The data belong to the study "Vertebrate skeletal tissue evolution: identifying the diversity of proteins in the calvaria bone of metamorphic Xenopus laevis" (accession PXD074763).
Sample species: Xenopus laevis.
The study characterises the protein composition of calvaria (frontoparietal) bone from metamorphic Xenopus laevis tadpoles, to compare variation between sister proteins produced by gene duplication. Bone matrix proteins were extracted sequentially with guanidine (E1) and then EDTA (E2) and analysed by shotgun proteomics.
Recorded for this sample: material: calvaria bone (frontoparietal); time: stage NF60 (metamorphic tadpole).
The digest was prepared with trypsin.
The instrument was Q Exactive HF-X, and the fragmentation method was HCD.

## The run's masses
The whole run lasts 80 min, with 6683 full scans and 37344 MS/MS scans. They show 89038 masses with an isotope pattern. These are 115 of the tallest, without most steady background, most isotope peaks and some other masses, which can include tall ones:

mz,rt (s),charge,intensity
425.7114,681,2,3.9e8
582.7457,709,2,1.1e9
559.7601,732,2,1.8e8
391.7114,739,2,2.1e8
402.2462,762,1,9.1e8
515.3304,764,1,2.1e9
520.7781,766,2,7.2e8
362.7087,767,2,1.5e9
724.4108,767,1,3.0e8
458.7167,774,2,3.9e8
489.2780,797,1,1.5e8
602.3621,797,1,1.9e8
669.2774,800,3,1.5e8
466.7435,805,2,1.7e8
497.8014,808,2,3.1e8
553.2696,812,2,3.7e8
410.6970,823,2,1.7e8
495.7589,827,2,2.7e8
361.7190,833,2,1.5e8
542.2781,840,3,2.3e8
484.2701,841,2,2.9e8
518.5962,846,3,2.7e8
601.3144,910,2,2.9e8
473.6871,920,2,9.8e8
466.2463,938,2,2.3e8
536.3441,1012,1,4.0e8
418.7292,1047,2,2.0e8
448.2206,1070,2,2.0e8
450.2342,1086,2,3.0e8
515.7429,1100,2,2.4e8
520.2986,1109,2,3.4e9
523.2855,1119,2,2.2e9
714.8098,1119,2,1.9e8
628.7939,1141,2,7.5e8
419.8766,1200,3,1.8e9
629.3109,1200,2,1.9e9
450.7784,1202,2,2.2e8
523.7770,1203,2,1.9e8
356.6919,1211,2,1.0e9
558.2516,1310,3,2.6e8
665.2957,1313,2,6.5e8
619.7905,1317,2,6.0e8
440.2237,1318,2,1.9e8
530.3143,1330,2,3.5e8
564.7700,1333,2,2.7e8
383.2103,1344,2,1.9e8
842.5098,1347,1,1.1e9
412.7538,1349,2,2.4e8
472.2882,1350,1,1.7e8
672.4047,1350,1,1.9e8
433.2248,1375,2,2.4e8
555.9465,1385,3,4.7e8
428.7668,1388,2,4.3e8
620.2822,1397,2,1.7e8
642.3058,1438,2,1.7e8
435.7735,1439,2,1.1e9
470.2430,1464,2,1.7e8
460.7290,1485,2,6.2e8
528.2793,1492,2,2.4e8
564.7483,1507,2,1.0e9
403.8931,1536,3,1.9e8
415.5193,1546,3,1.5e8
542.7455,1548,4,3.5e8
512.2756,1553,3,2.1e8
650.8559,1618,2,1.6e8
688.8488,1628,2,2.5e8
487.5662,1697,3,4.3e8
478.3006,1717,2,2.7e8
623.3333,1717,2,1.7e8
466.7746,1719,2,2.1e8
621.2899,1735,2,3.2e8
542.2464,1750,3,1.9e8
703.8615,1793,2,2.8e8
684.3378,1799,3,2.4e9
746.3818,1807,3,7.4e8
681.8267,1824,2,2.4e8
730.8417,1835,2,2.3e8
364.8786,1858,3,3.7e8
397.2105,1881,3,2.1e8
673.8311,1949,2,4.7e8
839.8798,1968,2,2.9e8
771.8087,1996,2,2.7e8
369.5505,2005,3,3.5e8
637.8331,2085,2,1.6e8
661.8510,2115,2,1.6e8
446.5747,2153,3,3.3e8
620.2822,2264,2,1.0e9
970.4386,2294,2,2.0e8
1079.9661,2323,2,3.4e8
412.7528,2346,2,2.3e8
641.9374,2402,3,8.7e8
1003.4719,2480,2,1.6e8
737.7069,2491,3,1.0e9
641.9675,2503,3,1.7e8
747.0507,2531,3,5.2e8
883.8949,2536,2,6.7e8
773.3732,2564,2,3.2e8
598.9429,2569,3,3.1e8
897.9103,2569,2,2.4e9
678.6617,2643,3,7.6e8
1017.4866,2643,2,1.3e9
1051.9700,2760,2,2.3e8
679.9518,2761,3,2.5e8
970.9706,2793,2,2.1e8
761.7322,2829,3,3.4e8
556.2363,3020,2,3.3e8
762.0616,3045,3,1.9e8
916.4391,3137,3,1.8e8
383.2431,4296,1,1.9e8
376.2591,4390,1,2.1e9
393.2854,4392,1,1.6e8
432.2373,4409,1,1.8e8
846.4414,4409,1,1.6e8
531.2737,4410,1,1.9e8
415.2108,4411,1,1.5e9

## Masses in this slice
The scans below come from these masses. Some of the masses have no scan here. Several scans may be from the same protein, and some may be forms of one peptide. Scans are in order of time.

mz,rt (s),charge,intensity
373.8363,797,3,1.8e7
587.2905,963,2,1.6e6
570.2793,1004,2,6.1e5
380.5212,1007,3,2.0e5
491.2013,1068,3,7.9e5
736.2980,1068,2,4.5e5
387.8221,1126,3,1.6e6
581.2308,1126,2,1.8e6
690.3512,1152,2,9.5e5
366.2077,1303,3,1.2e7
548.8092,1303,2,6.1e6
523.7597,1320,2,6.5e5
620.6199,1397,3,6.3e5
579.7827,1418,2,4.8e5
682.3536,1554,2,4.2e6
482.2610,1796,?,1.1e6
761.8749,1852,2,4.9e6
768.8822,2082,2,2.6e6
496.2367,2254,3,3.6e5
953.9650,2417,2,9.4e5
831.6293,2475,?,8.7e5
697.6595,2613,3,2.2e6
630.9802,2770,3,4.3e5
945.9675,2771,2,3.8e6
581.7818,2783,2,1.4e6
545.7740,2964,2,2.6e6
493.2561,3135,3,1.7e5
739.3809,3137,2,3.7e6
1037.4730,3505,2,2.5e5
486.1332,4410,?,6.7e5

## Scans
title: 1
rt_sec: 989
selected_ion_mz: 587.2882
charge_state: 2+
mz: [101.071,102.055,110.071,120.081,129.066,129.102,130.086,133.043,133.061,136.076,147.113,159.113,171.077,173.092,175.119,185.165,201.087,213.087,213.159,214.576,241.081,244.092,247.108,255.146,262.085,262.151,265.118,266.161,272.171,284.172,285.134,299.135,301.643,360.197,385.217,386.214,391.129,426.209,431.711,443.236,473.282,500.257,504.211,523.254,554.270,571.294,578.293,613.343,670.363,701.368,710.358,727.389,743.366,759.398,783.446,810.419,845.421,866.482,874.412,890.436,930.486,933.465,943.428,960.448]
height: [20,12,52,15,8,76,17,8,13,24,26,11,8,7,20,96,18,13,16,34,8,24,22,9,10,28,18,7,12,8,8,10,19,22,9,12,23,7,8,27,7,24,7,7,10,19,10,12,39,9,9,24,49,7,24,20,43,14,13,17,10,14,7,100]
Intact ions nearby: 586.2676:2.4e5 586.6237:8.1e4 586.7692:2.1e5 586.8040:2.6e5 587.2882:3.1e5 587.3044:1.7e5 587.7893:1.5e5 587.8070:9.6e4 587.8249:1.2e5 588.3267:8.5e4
Possible peptides:
1) DQM[Oxidation]IVQPNGR: highly likely, 90%
Peak labels:
  175.119 y1
  443.236 y4
  571.294 y5
  670.363 y6
  783.446 y7
  930.486 y8
  244.092 b2
  391.129 b3
  504.211 b4
  426.209 y4-17
  554.270 y5-17
  866.482 y8-64
  101.071 Imm-Q

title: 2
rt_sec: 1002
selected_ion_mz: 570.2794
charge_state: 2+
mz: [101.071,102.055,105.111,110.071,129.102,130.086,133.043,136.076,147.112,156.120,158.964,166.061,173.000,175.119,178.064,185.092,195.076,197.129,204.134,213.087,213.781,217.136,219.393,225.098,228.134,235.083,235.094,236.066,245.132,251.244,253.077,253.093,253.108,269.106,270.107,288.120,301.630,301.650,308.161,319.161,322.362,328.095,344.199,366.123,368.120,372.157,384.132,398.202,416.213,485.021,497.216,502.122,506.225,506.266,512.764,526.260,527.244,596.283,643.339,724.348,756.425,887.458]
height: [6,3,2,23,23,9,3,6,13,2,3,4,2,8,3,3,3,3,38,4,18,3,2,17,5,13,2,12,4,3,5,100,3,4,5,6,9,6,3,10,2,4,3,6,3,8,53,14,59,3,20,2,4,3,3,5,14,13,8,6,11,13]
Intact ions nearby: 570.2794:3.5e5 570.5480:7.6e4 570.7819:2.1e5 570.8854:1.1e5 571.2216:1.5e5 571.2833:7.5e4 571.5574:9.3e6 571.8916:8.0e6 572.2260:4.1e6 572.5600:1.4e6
Possible peptides:
1) DHMIVQPN[Deamidated]GK: almost certain, 99%
Peak labels:
  147.112 y1
  204.134 y2
  319.161 y3
  416.213 y4
  643.339 y6
  756.425 y7
  887.458 y8
  512.764 y9^2+
  253.093 b2
  384.132 b3
  497.216 b4
  596.283 b5
  724.348 b6
  129.102 y1-18
  130.086 y1-17
  398.202 y4-18
  527.244 y5-17
  235.083 b2-18
  366.123 b3-18
  225.098 a2
  185.092 int. PN[Deamidated]-28
  213.087 int. PN[Deamidated]
  217.136 int. MI-28
  228.134 int. VQ
  245.132 int. MI
  269.106 int. HM
  270.107 int. PN[Deamidated]G
  344.199 int. MIV
  101.071 Imm-Q
  110.071 Imm-H

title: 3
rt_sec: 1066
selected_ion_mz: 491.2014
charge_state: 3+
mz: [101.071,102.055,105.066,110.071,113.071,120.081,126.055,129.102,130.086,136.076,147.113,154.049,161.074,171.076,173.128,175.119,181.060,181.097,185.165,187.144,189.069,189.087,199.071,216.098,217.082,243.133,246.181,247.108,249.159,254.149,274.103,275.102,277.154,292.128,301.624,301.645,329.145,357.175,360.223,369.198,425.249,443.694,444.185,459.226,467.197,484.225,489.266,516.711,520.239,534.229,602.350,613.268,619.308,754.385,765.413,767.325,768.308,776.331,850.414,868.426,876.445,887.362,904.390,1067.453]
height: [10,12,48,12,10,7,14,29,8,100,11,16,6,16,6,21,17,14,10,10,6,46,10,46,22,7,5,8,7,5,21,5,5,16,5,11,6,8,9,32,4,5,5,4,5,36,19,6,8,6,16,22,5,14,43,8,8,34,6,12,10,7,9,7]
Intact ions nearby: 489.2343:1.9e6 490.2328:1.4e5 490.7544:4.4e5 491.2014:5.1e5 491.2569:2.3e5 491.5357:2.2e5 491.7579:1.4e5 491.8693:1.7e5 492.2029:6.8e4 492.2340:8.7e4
Possible peptides:
1) SEGMYQYEN[Deamidated]GHR: almost certain, 99%
Peak labels:
  175.119 y1
  369.198 y3
  484.225 y4
  613.268 y5
  776.331 y6
  904.390 y7
  1067.453 y8
  534.229 y8^2+
  217.082 b2
  274.103 b3
  467.197 y4-17
  887.362 y7-17
  443.694 y7-18^2+
  444.185 y7-17^2+
  199.071 b2-18
  189.087 a2
  161.074 int. GM-28
  189.069 int. GM
  292.128 int. YQ
  101.071 Imm-Q
  102.055 Imm-E
  110.071 Imm-H
  136.076 Imm-Y

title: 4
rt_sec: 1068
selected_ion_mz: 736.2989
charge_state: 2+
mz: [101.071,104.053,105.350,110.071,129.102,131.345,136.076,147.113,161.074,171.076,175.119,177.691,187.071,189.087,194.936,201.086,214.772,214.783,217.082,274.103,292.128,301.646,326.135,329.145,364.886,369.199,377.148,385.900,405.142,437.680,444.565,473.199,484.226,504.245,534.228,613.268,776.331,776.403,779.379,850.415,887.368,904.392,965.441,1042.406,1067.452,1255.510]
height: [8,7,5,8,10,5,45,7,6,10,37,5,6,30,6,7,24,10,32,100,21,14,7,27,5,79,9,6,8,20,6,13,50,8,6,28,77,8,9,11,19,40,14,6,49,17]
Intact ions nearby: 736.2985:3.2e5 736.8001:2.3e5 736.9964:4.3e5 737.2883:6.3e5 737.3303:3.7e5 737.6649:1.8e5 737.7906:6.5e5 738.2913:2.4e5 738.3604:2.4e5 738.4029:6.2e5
The same neutral mass as scan 3, in a different charge state and at about the same time. The peaks in common include that scan's y1, y3, y4, y5, y6, y7, y8 and y8^2+.
Possible peptides:
1) SEGMYQYEN[Deamidated]GHR: almost certain, 99%
Peak labels:
  175.119 y1
  369.199 y3
  484.226 y4
  613.268 y5
  776.331 y6
  904.392 y7
  1067.452 y8
  534.228 y8^2+
  1255.510 y10
  217.082 b2
  274.103 b3
  405.142 b4
  887.368 y7-17
  189.087 a2
  377.148 a4
  187.071 int. EG
  292.128 int. YQ
  101.071 Imm-Q
  104.053 Imm-M
  110.071 Imm-H
  136.076 Imm-Y

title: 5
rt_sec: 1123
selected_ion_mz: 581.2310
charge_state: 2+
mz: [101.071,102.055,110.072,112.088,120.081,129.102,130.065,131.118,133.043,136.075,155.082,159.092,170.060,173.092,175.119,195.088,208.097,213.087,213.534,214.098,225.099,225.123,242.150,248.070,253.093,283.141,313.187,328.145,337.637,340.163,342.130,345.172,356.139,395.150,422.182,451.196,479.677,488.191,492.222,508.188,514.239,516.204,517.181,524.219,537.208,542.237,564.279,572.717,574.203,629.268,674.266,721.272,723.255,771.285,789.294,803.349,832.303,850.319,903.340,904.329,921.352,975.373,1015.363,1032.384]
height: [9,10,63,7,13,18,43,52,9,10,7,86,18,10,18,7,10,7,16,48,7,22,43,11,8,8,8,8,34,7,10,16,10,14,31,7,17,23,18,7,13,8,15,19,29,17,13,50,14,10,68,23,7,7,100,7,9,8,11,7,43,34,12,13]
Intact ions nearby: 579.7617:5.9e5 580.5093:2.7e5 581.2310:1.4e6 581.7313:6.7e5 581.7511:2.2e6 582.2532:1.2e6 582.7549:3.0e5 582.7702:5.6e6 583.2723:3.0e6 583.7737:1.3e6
Possible peptides:
1) WWDHDC[Carbamidomethyl]SR: almost certain, 99%
Peak labels:
  175.119 y1
  422.182 y3
  537.208 y4
  674.266 y5
  337.637 y5^2+
  789.294 y6
  395.150 y6^2+
  975.373 y7
  488.191 b3
  771.285 y6-18
  479.677 y7-17^2+
  345.172 a2
  572.717 p-17^2+
  225.099 int. DH-28
  248.070 int. C[Carbamidomethyl]S
  253.093 int. DH
  110.072 Imm-H
  112.088 Imm-R-17
  133.043 Imm-C(cam)
  159.092 Imm-W

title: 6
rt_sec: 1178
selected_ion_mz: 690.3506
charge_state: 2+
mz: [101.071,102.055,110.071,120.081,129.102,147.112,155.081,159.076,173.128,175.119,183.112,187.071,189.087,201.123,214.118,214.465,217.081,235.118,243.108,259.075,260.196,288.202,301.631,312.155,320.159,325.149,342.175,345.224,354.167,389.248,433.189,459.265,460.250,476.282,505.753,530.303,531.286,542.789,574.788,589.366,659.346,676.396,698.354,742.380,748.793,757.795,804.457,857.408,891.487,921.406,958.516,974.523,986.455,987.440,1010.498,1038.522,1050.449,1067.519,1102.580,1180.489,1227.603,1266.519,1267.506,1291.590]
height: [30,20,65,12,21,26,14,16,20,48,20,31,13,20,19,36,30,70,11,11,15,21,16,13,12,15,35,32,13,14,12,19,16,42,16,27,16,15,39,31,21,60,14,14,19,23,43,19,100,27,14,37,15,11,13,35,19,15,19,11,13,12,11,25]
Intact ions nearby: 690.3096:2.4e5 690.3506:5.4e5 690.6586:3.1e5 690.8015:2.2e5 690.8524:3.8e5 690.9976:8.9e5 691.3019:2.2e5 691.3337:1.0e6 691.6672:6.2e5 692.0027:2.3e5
Possible peptides:
1) VNQM[Oxidation]SQSLSTIR: almost certain, 99%
Peak labels:
  175.119 y1
  288.202 y2
  389.248 y3
  476.282 y4
  589.366 y5
  676.396 y6
  804.457 y7
  891.487 y8
  1038.522 y9
  214.118 b2
  342.175 b3
  974.523 y9-64
  1102.580 y10-64
  574.788 y10-18^2+
  325.149 b3-17
  101.071 Imm-Q
Probable second peptide in the scan: LSEEDM[Oxidation]EANGIR, 2+, precursor 690.31. Ions: b2 201.123, y3 345.224, y4 459.265, y5 530.303, y6 659.346, y8 921.406, y9 1050.449, y11 1266.519

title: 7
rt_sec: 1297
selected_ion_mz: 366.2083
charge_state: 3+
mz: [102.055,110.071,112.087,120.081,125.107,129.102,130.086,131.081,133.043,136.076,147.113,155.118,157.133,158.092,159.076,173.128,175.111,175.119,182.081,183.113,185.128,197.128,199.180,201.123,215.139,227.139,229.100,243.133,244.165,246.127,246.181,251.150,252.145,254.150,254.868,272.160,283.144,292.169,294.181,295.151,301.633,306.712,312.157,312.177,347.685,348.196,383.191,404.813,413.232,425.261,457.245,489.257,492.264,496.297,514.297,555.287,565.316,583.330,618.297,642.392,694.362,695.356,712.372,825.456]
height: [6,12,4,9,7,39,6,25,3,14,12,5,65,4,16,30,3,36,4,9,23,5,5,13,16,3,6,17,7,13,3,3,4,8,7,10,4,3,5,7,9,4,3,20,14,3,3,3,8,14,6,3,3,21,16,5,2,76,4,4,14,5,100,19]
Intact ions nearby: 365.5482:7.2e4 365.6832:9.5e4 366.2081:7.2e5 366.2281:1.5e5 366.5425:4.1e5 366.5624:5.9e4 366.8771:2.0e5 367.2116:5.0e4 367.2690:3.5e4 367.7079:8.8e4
Possible peptides:
1) LSAIESAIHR: almost certain, 99%
Peak labels:
  175.119 y1
  312.177 y2
  425.261 y3
  496.297 y4
  583.330 y5
  292.169 y5^2+
  712.372 y6
  825.456 y7
  413.232 y7^2+
  492.264 y9^2+
  201.123 b2
  272.160 b3
  158.092 y1-17
  295.151 y2-17
  565.316 y5-18
  694.362 y6-18
  347.685 y6-18^2+
  183.113 b2-18
  254.150 b3-18
  173.128 a2
  244.165 a3
  131.081 int. SA-28
  157.133 int. AI-28
  159.076 int. SA
  185.128 int. AI
  215.139 int. IE-28
  243.133 int. IE
  251.150 int. IH
  102.055 Imm-E
  110.071 Imm-H
  112.087 Imm-R-17

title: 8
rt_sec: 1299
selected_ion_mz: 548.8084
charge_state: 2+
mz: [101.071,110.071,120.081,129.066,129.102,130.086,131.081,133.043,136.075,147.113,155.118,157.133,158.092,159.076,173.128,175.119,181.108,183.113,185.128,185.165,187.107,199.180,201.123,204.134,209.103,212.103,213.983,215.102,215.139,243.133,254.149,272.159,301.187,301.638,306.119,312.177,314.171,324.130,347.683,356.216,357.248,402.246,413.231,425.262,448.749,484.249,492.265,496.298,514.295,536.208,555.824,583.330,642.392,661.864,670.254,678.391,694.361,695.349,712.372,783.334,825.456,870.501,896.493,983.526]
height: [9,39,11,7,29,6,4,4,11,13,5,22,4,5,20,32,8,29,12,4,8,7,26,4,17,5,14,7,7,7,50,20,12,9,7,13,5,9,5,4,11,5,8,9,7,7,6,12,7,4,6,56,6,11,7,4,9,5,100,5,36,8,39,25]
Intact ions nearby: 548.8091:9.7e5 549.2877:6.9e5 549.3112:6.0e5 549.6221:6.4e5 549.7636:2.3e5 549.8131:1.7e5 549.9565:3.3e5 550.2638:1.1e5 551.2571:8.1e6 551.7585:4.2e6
The same neutral mass as scan 7, at another charge and at about the same time. The peaks in common include that scan's y2, y3, y4, y5, y6, y7, y7^2+ and y9^2+.
Possible peptides:
1) LSAIESAIHR: almost certain, 99%
Peak labels:
  175.119 y1
  312.177 y2
  425.262 y3
  496.298 y4
  583.330 y5
  712.372 y6
  825.456 y7
  413.231 y7^2+
  896.493 y8
  448.749 y8^2+
  983.526 y9
  492.265 y9^2+
  201.123 b2
  272.159 b3
  158.092 y1-17
  694.361 y6-18
  695.349 y6-17
  347.683 y6-18^2+
  183.113 b2-18
  254.149 b3-18
  173.128 a2
  131.081 int. SA-28
  157.133 int. AI-28
  159.076 int. SA
  185.128 int. AI
  215.139 int. IE-28
  243.133 int. IE
  314.171 int. AIE
  110.071 Imm-H

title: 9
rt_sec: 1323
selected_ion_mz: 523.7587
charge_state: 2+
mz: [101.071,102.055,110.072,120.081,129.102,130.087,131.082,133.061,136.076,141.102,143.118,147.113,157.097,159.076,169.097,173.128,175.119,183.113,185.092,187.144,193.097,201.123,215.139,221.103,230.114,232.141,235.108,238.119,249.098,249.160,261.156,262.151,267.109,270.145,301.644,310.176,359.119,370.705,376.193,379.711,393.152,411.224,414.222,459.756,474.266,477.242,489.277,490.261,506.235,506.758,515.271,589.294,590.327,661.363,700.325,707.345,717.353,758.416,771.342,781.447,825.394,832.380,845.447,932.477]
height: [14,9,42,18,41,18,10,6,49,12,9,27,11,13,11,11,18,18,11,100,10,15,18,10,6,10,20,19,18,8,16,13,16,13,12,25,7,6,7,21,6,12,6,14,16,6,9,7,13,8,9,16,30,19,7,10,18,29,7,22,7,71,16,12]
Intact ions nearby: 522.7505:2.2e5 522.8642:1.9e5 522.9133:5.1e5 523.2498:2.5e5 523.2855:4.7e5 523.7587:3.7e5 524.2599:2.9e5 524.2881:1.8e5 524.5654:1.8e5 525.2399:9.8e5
Possible peptides:
1) TLDQDLEGR: almost certain, 99%
Peak labels:
  175.119 y1
  232.141 y2
  474.266 y4
  589.294 y5
  717.353 y6
  832.380 y7
  215.139 b2
  700.325 y6-17
  187.144 a2
  359.119 int. DQD
  101.071 Imm-Q
  102.055 Imm-E
Probable second peptide in the scan: LSSPATLNSR, 2+, precursor 523.29. Ions: b2 201.123, y2 262.151, y3 376.193, y4 489.277, y5 590.327, y6 661.363, y7 758.416, y8 845.447, y9 932.477

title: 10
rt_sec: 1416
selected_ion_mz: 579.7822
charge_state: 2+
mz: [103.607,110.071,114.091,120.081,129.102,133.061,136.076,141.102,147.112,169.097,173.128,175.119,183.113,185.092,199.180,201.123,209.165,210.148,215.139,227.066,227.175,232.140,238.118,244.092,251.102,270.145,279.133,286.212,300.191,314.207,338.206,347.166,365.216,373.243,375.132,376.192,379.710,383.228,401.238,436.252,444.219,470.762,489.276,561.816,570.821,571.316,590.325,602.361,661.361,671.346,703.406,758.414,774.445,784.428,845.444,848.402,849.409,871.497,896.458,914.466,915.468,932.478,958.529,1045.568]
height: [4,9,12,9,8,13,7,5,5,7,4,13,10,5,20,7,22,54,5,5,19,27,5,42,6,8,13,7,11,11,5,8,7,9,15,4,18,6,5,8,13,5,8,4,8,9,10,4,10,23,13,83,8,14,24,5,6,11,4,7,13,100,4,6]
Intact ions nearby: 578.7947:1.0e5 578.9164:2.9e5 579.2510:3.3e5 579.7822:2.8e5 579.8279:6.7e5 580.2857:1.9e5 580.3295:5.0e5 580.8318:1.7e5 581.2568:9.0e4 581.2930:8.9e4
Against scan 1, the neutral mass is about 15.01 Da lighter. Recurring here: scan 1's b2 and y1. Moved by the same mass: scan 1's y8 to 915.468.
Possible peptides:
1) DQMIVQPN[Deamidated]GR: almost certain, 99%
Peak labels:
  175.119 y1
  232.140 y2
  347.166 y3
  444.219 y4
  671.346 y6
  784.428 y7
  915.468 y8
  244.092 b2
  375.132 b3
  227.066 b2-17

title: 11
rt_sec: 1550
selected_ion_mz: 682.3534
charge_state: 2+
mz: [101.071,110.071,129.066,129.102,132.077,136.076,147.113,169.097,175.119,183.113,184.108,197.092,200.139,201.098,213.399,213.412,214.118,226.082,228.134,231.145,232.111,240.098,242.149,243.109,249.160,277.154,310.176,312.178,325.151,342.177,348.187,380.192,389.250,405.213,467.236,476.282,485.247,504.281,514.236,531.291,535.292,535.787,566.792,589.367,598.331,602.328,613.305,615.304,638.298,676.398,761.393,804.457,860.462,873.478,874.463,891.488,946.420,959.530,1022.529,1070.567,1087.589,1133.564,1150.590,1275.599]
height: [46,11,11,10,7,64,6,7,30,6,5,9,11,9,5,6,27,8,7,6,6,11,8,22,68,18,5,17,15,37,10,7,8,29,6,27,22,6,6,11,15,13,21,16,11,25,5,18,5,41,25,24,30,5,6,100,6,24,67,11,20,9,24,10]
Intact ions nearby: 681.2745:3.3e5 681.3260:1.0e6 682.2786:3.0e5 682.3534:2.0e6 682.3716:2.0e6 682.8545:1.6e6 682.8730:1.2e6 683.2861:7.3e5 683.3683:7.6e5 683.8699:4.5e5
Compared with scan 6, the neutral mass is about 15.99 Da lighter. Recurring here: scan 6's b3, y1, y3, y4, y5, y6, y7 and y8. Moved by the same mass: scan 6's y9 to 1022.529.
Possible peptides:
1) VNQMSQSLSTIR: almost certain, 99%
Peak labels:
  175.119 y1
  389.250 y3
  476.282 y4
  589.367 y5
  676.398 y6
  804.457 y7
  891.488 y8
  1022.529 y9
  1150.590 y10
  214.118 b2
  342.177 b3
  873.478 y8-18
  874.463 y8-17
  1133.564 y10-17
  566.792 y10-18^2+
  197.092 b2-17
  325.151 b3-17
  243.109 int. NQ
  101.071 Imm-Q

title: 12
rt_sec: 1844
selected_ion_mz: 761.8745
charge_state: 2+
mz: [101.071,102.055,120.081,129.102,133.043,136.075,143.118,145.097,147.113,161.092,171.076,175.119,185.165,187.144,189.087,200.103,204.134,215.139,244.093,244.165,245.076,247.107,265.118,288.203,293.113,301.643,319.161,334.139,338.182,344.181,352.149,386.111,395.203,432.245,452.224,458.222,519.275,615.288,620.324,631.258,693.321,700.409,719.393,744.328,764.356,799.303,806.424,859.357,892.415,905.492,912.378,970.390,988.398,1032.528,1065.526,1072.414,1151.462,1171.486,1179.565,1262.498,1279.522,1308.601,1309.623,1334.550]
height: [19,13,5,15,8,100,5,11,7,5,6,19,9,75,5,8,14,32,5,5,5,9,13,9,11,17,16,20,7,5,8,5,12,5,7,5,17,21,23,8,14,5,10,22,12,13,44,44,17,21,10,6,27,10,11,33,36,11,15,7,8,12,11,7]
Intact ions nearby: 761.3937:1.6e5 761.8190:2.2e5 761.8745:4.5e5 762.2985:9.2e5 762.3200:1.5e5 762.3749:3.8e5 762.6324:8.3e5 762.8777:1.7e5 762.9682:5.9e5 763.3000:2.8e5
Possible peptides:
1) TLENC[Carbamidomethyl]VSVTSIDGK: almost certain, 99%
Peak labels:
  147.113 y1
  204.134 y2
  319.161 y3
  432.245 y4
  519.275 y5
  620.324 y6
  719.393 y7
  806.424 y8
  905.492 y9
  1065.526 y10
  1179.565 y11
  1308.601 y12
  215.139 b2
  344.181 b3
  458.222 b4
  129.102 y1-18
  395.203 y8-17^2+
  187.144 a2
  102.055 Imm-E
  133.043 Imm-C(cam)

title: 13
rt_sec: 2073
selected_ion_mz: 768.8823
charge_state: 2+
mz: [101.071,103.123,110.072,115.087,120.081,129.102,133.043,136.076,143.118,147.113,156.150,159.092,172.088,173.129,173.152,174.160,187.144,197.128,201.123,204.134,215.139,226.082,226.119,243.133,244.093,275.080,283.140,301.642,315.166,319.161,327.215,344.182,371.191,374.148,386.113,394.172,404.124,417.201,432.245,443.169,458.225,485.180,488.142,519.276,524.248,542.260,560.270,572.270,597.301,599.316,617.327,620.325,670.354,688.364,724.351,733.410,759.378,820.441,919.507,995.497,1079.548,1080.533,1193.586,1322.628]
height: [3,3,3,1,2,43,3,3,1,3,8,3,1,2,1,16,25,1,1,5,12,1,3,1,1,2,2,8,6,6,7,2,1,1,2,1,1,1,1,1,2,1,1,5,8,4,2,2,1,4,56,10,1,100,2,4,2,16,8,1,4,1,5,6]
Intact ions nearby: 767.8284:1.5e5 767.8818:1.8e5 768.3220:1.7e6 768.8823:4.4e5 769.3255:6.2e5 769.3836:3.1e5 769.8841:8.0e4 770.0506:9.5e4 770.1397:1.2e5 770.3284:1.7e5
Possible peptides:
1) TLENC[Carbamidomethyl]VSITSIDGK: almost certain, 99%
Peak labels:
  147.113 y1
  204.134 y2
  319.161 y3
  432.245 y4
  519.276 y5
  620.325 y6
  733.410 y7
  820.441 y8
  919.507 y9
  1079.548 y10
  1193.586 y11
  597.301 y11^2+
  1322.628 y12
  215.139 b2
  344.182 b3
  458.225 b4
  129.102 y1-18
  197.128 b2-18
  187.144 a2
  374.148 int. NC[Carbamidomethyl]V
  386.113 int. ENC[Carbamidomethyl]-18
  404.124 int. ENC[Carbamidomethyl]
  417.201 int. TSID
  133.043 Imm-C(cam)

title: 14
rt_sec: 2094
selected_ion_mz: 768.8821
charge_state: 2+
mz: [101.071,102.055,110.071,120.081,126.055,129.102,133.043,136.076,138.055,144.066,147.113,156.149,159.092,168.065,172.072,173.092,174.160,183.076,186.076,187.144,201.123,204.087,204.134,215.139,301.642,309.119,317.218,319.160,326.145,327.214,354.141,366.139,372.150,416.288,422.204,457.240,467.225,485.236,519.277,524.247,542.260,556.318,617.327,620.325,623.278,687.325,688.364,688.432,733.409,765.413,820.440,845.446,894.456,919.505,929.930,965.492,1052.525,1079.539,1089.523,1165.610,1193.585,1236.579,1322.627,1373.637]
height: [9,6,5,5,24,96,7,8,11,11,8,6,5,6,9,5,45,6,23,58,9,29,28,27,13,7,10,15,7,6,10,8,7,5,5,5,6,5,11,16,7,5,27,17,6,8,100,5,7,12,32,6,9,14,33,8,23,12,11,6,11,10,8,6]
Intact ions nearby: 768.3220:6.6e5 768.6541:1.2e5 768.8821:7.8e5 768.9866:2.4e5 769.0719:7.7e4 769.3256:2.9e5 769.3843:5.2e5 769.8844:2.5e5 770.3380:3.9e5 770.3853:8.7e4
The same precursor as scan 13 and at about the same time. Shared peaks include that scan's y5, y6, y7, y8, y9, y10, y11 and y12.
Possible peptides:
1) TLENC[Carbamidomethyl]VSITSIDGK: almost certain, 99%
Peak labels:
  147.113 y1
  204.134 y2
  319.160 y3
  519.277 y5
  620.325 y6
  733.409 y7
  820.440 y8
  919.505 y9
  1079.539 y10
  1193.585 y11
  1322.627 y12
  215.139 b2
  129.102 y1-18
  1373.637 b13-17
  187.144 a2
  102.055 Imm-E
  133.043 Imm-C(cam)

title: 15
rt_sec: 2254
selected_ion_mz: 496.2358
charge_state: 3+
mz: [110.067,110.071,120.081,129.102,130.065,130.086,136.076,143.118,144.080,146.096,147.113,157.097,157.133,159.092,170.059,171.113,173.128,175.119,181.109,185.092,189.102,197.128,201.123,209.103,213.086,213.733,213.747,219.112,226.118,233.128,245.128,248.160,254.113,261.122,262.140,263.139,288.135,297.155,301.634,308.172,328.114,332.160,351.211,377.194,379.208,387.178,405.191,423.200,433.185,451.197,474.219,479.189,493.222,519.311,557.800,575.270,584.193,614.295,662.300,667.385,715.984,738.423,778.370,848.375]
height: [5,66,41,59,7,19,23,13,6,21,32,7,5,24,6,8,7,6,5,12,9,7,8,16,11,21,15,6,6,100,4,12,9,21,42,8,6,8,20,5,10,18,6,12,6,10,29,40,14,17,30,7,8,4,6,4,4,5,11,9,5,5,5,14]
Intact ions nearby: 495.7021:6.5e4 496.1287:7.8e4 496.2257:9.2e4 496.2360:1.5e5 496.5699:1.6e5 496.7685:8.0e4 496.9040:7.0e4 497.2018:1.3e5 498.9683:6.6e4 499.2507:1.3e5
Possible peptides: no confident match

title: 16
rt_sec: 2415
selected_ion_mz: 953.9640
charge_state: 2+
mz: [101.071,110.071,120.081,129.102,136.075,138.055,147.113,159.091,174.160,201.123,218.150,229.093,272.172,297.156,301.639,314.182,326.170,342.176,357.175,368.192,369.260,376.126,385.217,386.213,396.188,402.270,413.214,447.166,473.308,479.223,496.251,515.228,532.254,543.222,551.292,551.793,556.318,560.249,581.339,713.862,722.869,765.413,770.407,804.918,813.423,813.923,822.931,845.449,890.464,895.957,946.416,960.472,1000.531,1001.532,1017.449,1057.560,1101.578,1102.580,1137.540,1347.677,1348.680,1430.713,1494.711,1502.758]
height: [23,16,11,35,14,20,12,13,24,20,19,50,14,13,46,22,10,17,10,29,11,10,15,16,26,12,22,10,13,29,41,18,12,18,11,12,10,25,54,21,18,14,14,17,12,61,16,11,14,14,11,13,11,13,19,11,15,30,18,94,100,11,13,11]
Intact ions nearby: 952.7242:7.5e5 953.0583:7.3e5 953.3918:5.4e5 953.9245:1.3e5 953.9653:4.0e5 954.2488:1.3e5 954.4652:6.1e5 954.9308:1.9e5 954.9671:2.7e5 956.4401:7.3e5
Possible peptides:
1) GGNLAM[Oxidation]PIDEQEYAALAK: almost certain, 99%
Peak labels:
  147.113 y1
  218.150 y2
  402.270 y4
  473.308 y5
  765.413 y7
  1137.540 y10
  1347.677 y12
  1494.711 y13
  229.093 b3
  342.176 b4
  413.214 b5
  560.249 b6
  129.102 y1-18
  201.123 y2-17
  1430.713 y13-64
  396.188 b5-17
  496.251 b6-64
  543.222 b6-17
  314.182 a4
  385.217 a5
  532.254 a6
  326.170 int. PID
  101.071 Imm-Q
  136.075 Imm-Y
  1348.680 y12 isotope

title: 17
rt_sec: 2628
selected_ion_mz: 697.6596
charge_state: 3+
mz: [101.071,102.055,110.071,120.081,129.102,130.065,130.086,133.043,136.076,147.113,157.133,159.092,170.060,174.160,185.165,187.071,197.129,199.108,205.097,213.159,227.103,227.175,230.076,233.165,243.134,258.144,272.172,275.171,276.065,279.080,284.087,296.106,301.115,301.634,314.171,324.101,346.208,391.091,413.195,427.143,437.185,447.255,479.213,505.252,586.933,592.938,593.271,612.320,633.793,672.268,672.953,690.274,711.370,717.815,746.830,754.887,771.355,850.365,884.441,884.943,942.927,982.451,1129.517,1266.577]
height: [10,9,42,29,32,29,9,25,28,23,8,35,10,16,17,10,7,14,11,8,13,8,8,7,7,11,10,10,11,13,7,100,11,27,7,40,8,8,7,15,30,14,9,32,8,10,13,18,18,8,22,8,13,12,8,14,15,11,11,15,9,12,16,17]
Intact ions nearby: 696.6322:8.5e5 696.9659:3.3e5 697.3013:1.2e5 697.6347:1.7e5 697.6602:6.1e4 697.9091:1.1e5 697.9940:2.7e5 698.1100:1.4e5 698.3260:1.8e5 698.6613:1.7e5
Possible peptides:
1) C[Carbamidomethyl]YLIFQHFENYETAQK: almost certain, 99%
Peak labels:
  147.113 y1
  275.171 y2
  346.208 y3
  447.255 y4
  982.451 y8
  1129.517 y9
  1266.577 y10
  633.793 y10^2+
  771.355 y12^2+
  884.441 y14^2+
  324.101 b2
  437.185 b3
  129.102 y1-18
  130.086 y1-17
  258.144 y2-17
  133.043 a1
  296.106 a2
  227.175 int. LI
  413.195 int. FQH
  101.071 Imm-Q
  102.055 Imm-E
  110.071 Imm-H
  120.081 Imm-F
  136.076 Imm-Y
  884.943 y14^2+ isotope

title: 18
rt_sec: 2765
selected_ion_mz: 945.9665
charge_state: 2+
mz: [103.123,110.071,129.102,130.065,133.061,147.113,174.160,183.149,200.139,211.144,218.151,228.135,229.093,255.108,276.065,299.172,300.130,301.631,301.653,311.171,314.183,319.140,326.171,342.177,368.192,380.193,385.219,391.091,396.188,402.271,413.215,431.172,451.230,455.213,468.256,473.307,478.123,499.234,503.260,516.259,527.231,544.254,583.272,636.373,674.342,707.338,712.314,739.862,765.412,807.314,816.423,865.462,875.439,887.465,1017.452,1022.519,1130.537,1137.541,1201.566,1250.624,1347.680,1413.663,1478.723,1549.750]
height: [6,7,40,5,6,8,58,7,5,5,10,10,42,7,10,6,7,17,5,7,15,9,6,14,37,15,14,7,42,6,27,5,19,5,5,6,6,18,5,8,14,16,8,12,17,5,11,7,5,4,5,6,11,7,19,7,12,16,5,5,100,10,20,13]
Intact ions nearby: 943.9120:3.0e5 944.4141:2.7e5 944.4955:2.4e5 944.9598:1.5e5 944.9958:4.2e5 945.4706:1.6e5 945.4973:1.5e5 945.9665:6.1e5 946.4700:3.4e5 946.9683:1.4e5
Compared with scan 16, this peptide measures about 16.00 Da lighter. Recurring here: scan 16's b5, y1, y2, y4, y5, y7, y10 and y12. Moved by the same mass: that scan's b6 to 544.254, y13 to 1478.723.
Possible peptides:
1) GGNLAMPIDEQEYAALAK: almost certain, 99%
Peak labels:
  147.113 y1
  218.151 y2
  402.271 y4
  473.307 y5
  636.373 y6
  765.412 y7
  1022.519 y9
  1137.541 y10
  1250.624 y11
  1347.680 y12
  674.342 y12^2+
  1478.723 y13
  739.862 y13^2+
  1549.750 y14
  229.093 b3
  342.177 b4
  413.215 b5
  544.254 b6
  129.102 y1-18
  200.139 y2-18
  396.188 b5-17
  527.231 b6-17
  314.183 a4
  385.219 a5
  516.259 a6
  183.149 int. PI-28
  211.144 int. PI
  228.135 int. NL
  299.172 int. NLA
  326.171 int. PID
  455.213 int. PIDE
  583.272 int. PIDEQ
  712.314 int. PIDEQE

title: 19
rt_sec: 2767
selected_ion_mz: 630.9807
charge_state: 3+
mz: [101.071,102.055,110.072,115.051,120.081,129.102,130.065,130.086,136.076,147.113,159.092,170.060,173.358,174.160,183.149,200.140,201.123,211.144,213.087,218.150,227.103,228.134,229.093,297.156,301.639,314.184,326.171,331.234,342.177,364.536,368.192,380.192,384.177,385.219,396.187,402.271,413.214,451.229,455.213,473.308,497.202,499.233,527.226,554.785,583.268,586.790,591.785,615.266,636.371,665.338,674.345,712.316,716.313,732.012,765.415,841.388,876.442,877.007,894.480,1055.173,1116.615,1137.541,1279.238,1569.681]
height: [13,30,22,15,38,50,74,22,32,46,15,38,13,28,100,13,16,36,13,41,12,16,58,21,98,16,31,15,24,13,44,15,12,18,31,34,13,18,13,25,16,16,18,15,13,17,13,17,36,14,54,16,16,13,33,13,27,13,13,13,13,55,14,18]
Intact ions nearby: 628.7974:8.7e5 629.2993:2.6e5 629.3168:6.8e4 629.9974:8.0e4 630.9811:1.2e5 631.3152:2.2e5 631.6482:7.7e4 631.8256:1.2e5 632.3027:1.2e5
The same neutral mass as scan 18, in a different charge state and at about the same time. Recurring here: scan 18's y1, y2, y4, y5, y6, y7, y10 and y12^2+.
Possible peptides:
1) GGNLAMPIDEQEYAALAK: almost certain, 99%
Peak labels:
  147.113 y1
  218.150 y2
  331.234 y3
  402.271 y4
  473.308 y5
  636.371 y6
  765.415 y7
  1137.541 y10
  674.345 y12^2+
  115.051 b2
  229.093 b3
  342.177 b4
  413.214 b5
  129.102 y1-18
  130.086 y1-17
  200.140 y2-18
  201.123 y2-17
  876.442 y8-17
  665.338 y12-18^2+
  396.187 b5-17
  527.226 b6-17
  314.184 a4
  385.219 a5
  326.171 int. PID
  455.213 int. PIDE
  712.316 int. PIDEQE
  101.071 Imm-Q
  102.055 Imm-E
  136.076 Imm-Y

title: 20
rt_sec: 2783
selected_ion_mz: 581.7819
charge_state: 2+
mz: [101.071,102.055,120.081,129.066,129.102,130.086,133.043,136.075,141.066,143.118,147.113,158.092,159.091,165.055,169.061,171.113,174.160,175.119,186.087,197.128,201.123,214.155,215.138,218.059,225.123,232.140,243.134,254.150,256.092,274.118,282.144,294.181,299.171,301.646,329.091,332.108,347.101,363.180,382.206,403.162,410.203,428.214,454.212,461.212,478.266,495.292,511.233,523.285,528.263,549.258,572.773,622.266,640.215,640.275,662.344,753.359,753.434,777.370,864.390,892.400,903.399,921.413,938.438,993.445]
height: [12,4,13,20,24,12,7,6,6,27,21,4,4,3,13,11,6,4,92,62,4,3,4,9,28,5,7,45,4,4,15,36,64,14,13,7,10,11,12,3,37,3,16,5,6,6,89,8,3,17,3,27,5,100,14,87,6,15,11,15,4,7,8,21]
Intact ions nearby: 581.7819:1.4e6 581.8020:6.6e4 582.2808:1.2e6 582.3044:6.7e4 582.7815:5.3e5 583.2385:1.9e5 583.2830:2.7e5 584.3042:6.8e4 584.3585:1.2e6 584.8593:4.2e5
Possible peptides:
1) [Gln->pyro-Glu]-QIGQIEGC[Carbamidomethyl]FK: almost certain, 99%
Peak labels:
  147.113 y1
  294.181 y2
  454.212 y3
  511.233 y4
  640.275 y5
  753.359 y6
  938.438 y8
  225.123 b2
  282.144 b3
  410.203 b4
  523.285 b5
  129.102 y1-18
  130.086 y1-17
  622.266 y5-18
  864.390 y7-17
  921.413 y8-17
  461.212 y8-17^2+
  197.128 a2
  254.150 a3
  382.206 a4
  495.292 a5
  572.773 p-18^2+
  143.118 int. IG-28
  158.092 int. GQ-28
  171.113 int. IG
  186.087 int. GQ
  215.138 int. IE-28
  218.059 int. GC[Carbamidomethyl]
  243.134 int. IE
  299.171 int. IGQ
  329.091 int. EGC[Carbamidomethyl]-18
  347.101 int. EGC[Carbamidomethyl]
  428.214 int. GQIE
  101.071 Imm-Q
  102.055 Imm-E
  120.081 Imm-F
  133.043 Imm-C(cam)

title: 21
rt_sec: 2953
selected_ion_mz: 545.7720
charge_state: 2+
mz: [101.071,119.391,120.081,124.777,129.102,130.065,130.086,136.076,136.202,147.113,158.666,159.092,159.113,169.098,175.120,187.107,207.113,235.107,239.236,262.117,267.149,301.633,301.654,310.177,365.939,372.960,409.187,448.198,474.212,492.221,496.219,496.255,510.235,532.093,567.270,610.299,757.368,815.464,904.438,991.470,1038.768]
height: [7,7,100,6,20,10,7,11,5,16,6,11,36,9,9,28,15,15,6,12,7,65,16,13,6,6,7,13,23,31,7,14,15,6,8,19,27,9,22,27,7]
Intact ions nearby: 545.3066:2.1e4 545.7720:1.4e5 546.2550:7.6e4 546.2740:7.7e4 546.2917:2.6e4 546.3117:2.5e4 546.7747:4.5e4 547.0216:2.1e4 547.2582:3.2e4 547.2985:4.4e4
Possible peptides:
1) VSFFNWYK: almost certain, 99%
Peak labels:
  147.113 y1
  310.177 y2
  496.255 y3
  610.299 y4
  757.368 y5
  904.438 y6
  991.470 y7
  187.107 b2
  129.102 y1-18
  130.086 y1-17
  169.098 b2-18
  159.113 a2
  207.113 int. SF-28
  235.107 int. SF
  262.117 int. FN
  409.187 int. FFN
  448.198 int. FNW
  496.219 int. SFFN
  120.081 Imm-F
  136.076 Imm-Y
  159.092 Imm-W

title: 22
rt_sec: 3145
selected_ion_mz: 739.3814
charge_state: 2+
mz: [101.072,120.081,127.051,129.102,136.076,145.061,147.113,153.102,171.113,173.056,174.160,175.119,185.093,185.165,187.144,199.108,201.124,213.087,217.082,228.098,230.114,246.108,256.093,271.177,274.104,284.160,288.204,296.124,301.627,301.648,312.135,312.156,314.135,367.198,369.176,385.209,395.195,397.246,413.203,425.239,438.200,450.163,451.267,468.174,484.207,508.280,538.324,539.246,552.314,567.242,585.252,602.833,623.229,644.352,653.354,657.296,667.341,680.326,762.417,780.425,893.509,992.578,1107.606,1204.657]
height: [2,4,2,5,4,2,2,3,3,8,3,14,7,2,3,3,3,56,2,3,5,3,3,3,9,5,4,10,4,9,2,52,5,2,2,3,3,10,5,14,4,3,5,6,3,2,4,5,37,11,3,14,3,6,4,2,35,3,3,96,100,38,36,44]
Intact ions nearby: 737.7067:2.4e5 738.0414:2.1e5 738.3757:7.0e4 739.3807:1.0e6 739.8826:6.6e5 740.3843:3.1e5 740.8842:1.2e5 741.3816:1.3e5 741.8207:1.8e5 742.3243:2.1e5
Possible peptides:
1) GDTPDVIIDTYLR: almost certain, 99%
Peak labels:
  175.119 y1
  288.204 y2
  451.267 y3
  552.314 y4
  667.341 y5
  780.425 y6
  893.509 y7
  992.578 y8
  1107.606 y9
  1204.657 y10
  602.833 y10^2+
  653.354 y11^2+
  173.056 b2
  274.104 b3
  585.252 b6
  271.177 y2-17
  762.417 y6-18
  644.352 y11-18^2+
  256.093 b3-18
  468.174 b5-18
  567.242 b6-18
  680.326 b7-18
  145.061 a2
  246.108 a3
  171.113 int. TP-28
  185.093 int. PD-28
  199.108 int. TP
  213.087 int. PD
  217.082 int. DT
  296.124 int. DTP-18
  312.156 int. PDV
  314.135 int. DTP
  413.203 int. TPDV
  425.239 int. PDVI
  538.324 int. PDVII
  136.076 Imm-Y

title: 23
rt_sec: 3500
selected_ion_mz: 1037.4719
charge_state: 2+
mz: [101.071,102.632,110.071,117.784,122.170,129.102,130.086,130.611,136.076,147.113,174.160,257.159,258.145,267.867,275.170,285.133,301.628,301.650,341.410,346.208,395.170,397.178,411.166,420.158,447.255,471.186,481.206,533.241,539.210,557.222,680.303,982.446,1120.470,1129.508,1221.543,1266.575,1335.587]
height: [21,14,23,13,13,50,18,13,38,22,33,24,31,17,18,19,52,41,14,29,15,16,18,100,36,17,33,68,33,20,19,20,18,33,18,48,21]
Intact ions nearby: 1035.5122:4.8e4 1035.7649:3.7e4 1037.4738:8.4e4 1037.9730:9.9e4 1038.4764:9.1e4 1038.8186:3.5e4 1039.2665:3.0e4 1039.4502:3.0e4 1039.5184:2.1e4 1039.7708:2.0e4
Against scan 17, this peptide measures about 17.03 Da lighter. Shared peaks include that scan's y1, y2, y3, y4, y8, y9 and y10. Moved by the same mass: that scan's b3 to 420.158.
Possible peptides:
1) C[Pyro-carbamidomethyl]YLIFQHFENYETAQK: more likely than not, 70%
Peak labels:
  147.113 y1
  275.170 y2
  346.208 y3
  447.255 y4
  982.446 y8
  1129.508 y9
  1266.575 y10
  420.158 b3
  533.241 b4
  680.303 b5
  1221.543 b9
  1335.587 b10
  129.102 y1-18
  130.086 y1-17
  257.159 y2-18
  258.145 y2-17
  285.133 int. HF
  101.071 Imm-Q
  110.071 Imm-H
  136.076 Imm-Y

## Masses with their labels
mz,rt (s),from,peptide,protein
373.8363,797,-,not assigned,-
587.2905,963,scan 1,DQM[Oxidation]IVQPNGR,C-type lectin domain family 11 member A (A0A8J1LDB6)
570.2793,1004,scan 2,DHMIVQPN[Deamidated]GK,a variant or close relative of C-type lectin domain family 11 member A (A0A8J1LDB6)
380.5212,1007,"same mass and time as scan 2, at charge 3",DHMIVQPN[Deamidated]GK,a variant or close relative of C-type lectin domain family 11 member A (A0A8J1LDB6)
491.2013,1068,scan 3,SEGMYQYEN[Deamidated]GHR,a variant or close relative of C-type lectin domain family 11 member A (A0A8J1LDB6)
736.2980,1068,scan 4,SEGMYQYEN[Deamidated]GHR,a variant or close relative of C-type lectin domain family 11 member A (A0A8J1LDB6)
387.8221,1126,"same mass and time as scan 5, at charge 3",WWDHDC[Carbamidomethyl]SR,C-type lectin domain family 11 member A (A0A8J1LDB6)
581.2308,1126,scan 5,WWDHDC[Carbamidomethyl]SR,C-type lectin domain family 11 member A (A0A8J1LDB6)
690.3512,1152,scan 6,VNQM[Oxidation]SQSLSTIR,C-type lectin domain family 11 member A (A0A8J1LDB6)
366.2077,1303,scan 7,LSAIESAIHR,C-type lectin domain family 11 member A (A0A8J1LDB6)
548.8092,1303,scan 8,LSAIESAIHR,C-type lectin domain family 11 member A (A0A8J1LDB6)
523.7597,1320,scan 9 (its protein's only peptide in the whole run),TLDQDLEGR,Papilin (A0A8J1LJF8) (rests on one peptide)
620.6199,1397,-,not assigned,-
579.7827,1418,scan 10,DQMIVQPN[Deamidated]GR,C-type lectin domain family 11 member A (A0A8J1LDB6)
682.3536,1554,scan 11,VNQMSQSLSTIR,C-type lectin domain family 11 member A (A0A8J1LDB6)
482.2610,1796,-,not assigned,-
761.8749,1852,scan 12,TLENC[Carbamidomethyl]VSVTSIDGK,C-type lectin domain family 11 member A (A0A8J1LDB6)
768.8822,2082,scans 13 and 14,TLENC[Carbamidomethyl]VSITSIDGK,a variant or close relative of C-type lectin domain family 11 member A (A0A8J1LDB6)
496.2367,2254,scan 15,not assigned,-
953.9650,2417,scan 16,GGNLAM[Oxidation]PIDEQEYAALAK,C-type lectin domain family 11 member A (A0A8J1LDB6)
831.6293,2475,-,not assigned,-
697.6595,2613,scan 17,C[Carbamidomethyl]YLIFQHFENYETAQK,C-type lectin domain family 11 member A (A0A8J1LDB6)
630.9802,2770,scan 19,GGNLAMPIDEQEYAALAK,C-type lectin domain family 11 member A (A0A8J1LDB6)
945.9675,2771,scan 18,GGNLAMPIDEQEYAALAK,C-type lectin domain family 11 member A (A0A8J1LDB6)
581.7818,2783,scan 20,[Gln->pyro-Glu]-QIGQIEGC[Carbamidomethyl]FK,C-type lectin domain family 11 member A (A0A8J1LDB6)
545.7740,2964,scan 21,VSFFNWYK,C-type lectin domain family 11 member A (A0A8J1LDB6)
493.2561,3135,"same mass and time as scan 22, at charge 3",GDTPDVIIDTYLR,C-type lectin domain family 11 member A (A0A8J1LDB6)
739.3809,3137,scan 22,GDTPDVIIDTYLR,C-type lectin domain family 11 member A (A0A8J1LDB6)
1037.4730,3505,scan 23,C[Pyro-carbamidomethyl]YLIFQHFENYETAQK (uncertain),"C-type lectin domain family 11 member A (A0A8J1LDB6), if the peptide is right"
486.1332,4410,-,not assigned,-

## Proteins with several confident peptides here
- Scans 1, 2, 3, 4, 5, 6, 7, 8, 10, 11, 12, 13, 14, 16, 17, 18, 19, 20, 21 and 22: 13 peptides of C-type lectin domain family 11 member A (LOC108697260, A0A8J1LDB6) or of its close relatives. Scan 23 may belong here too.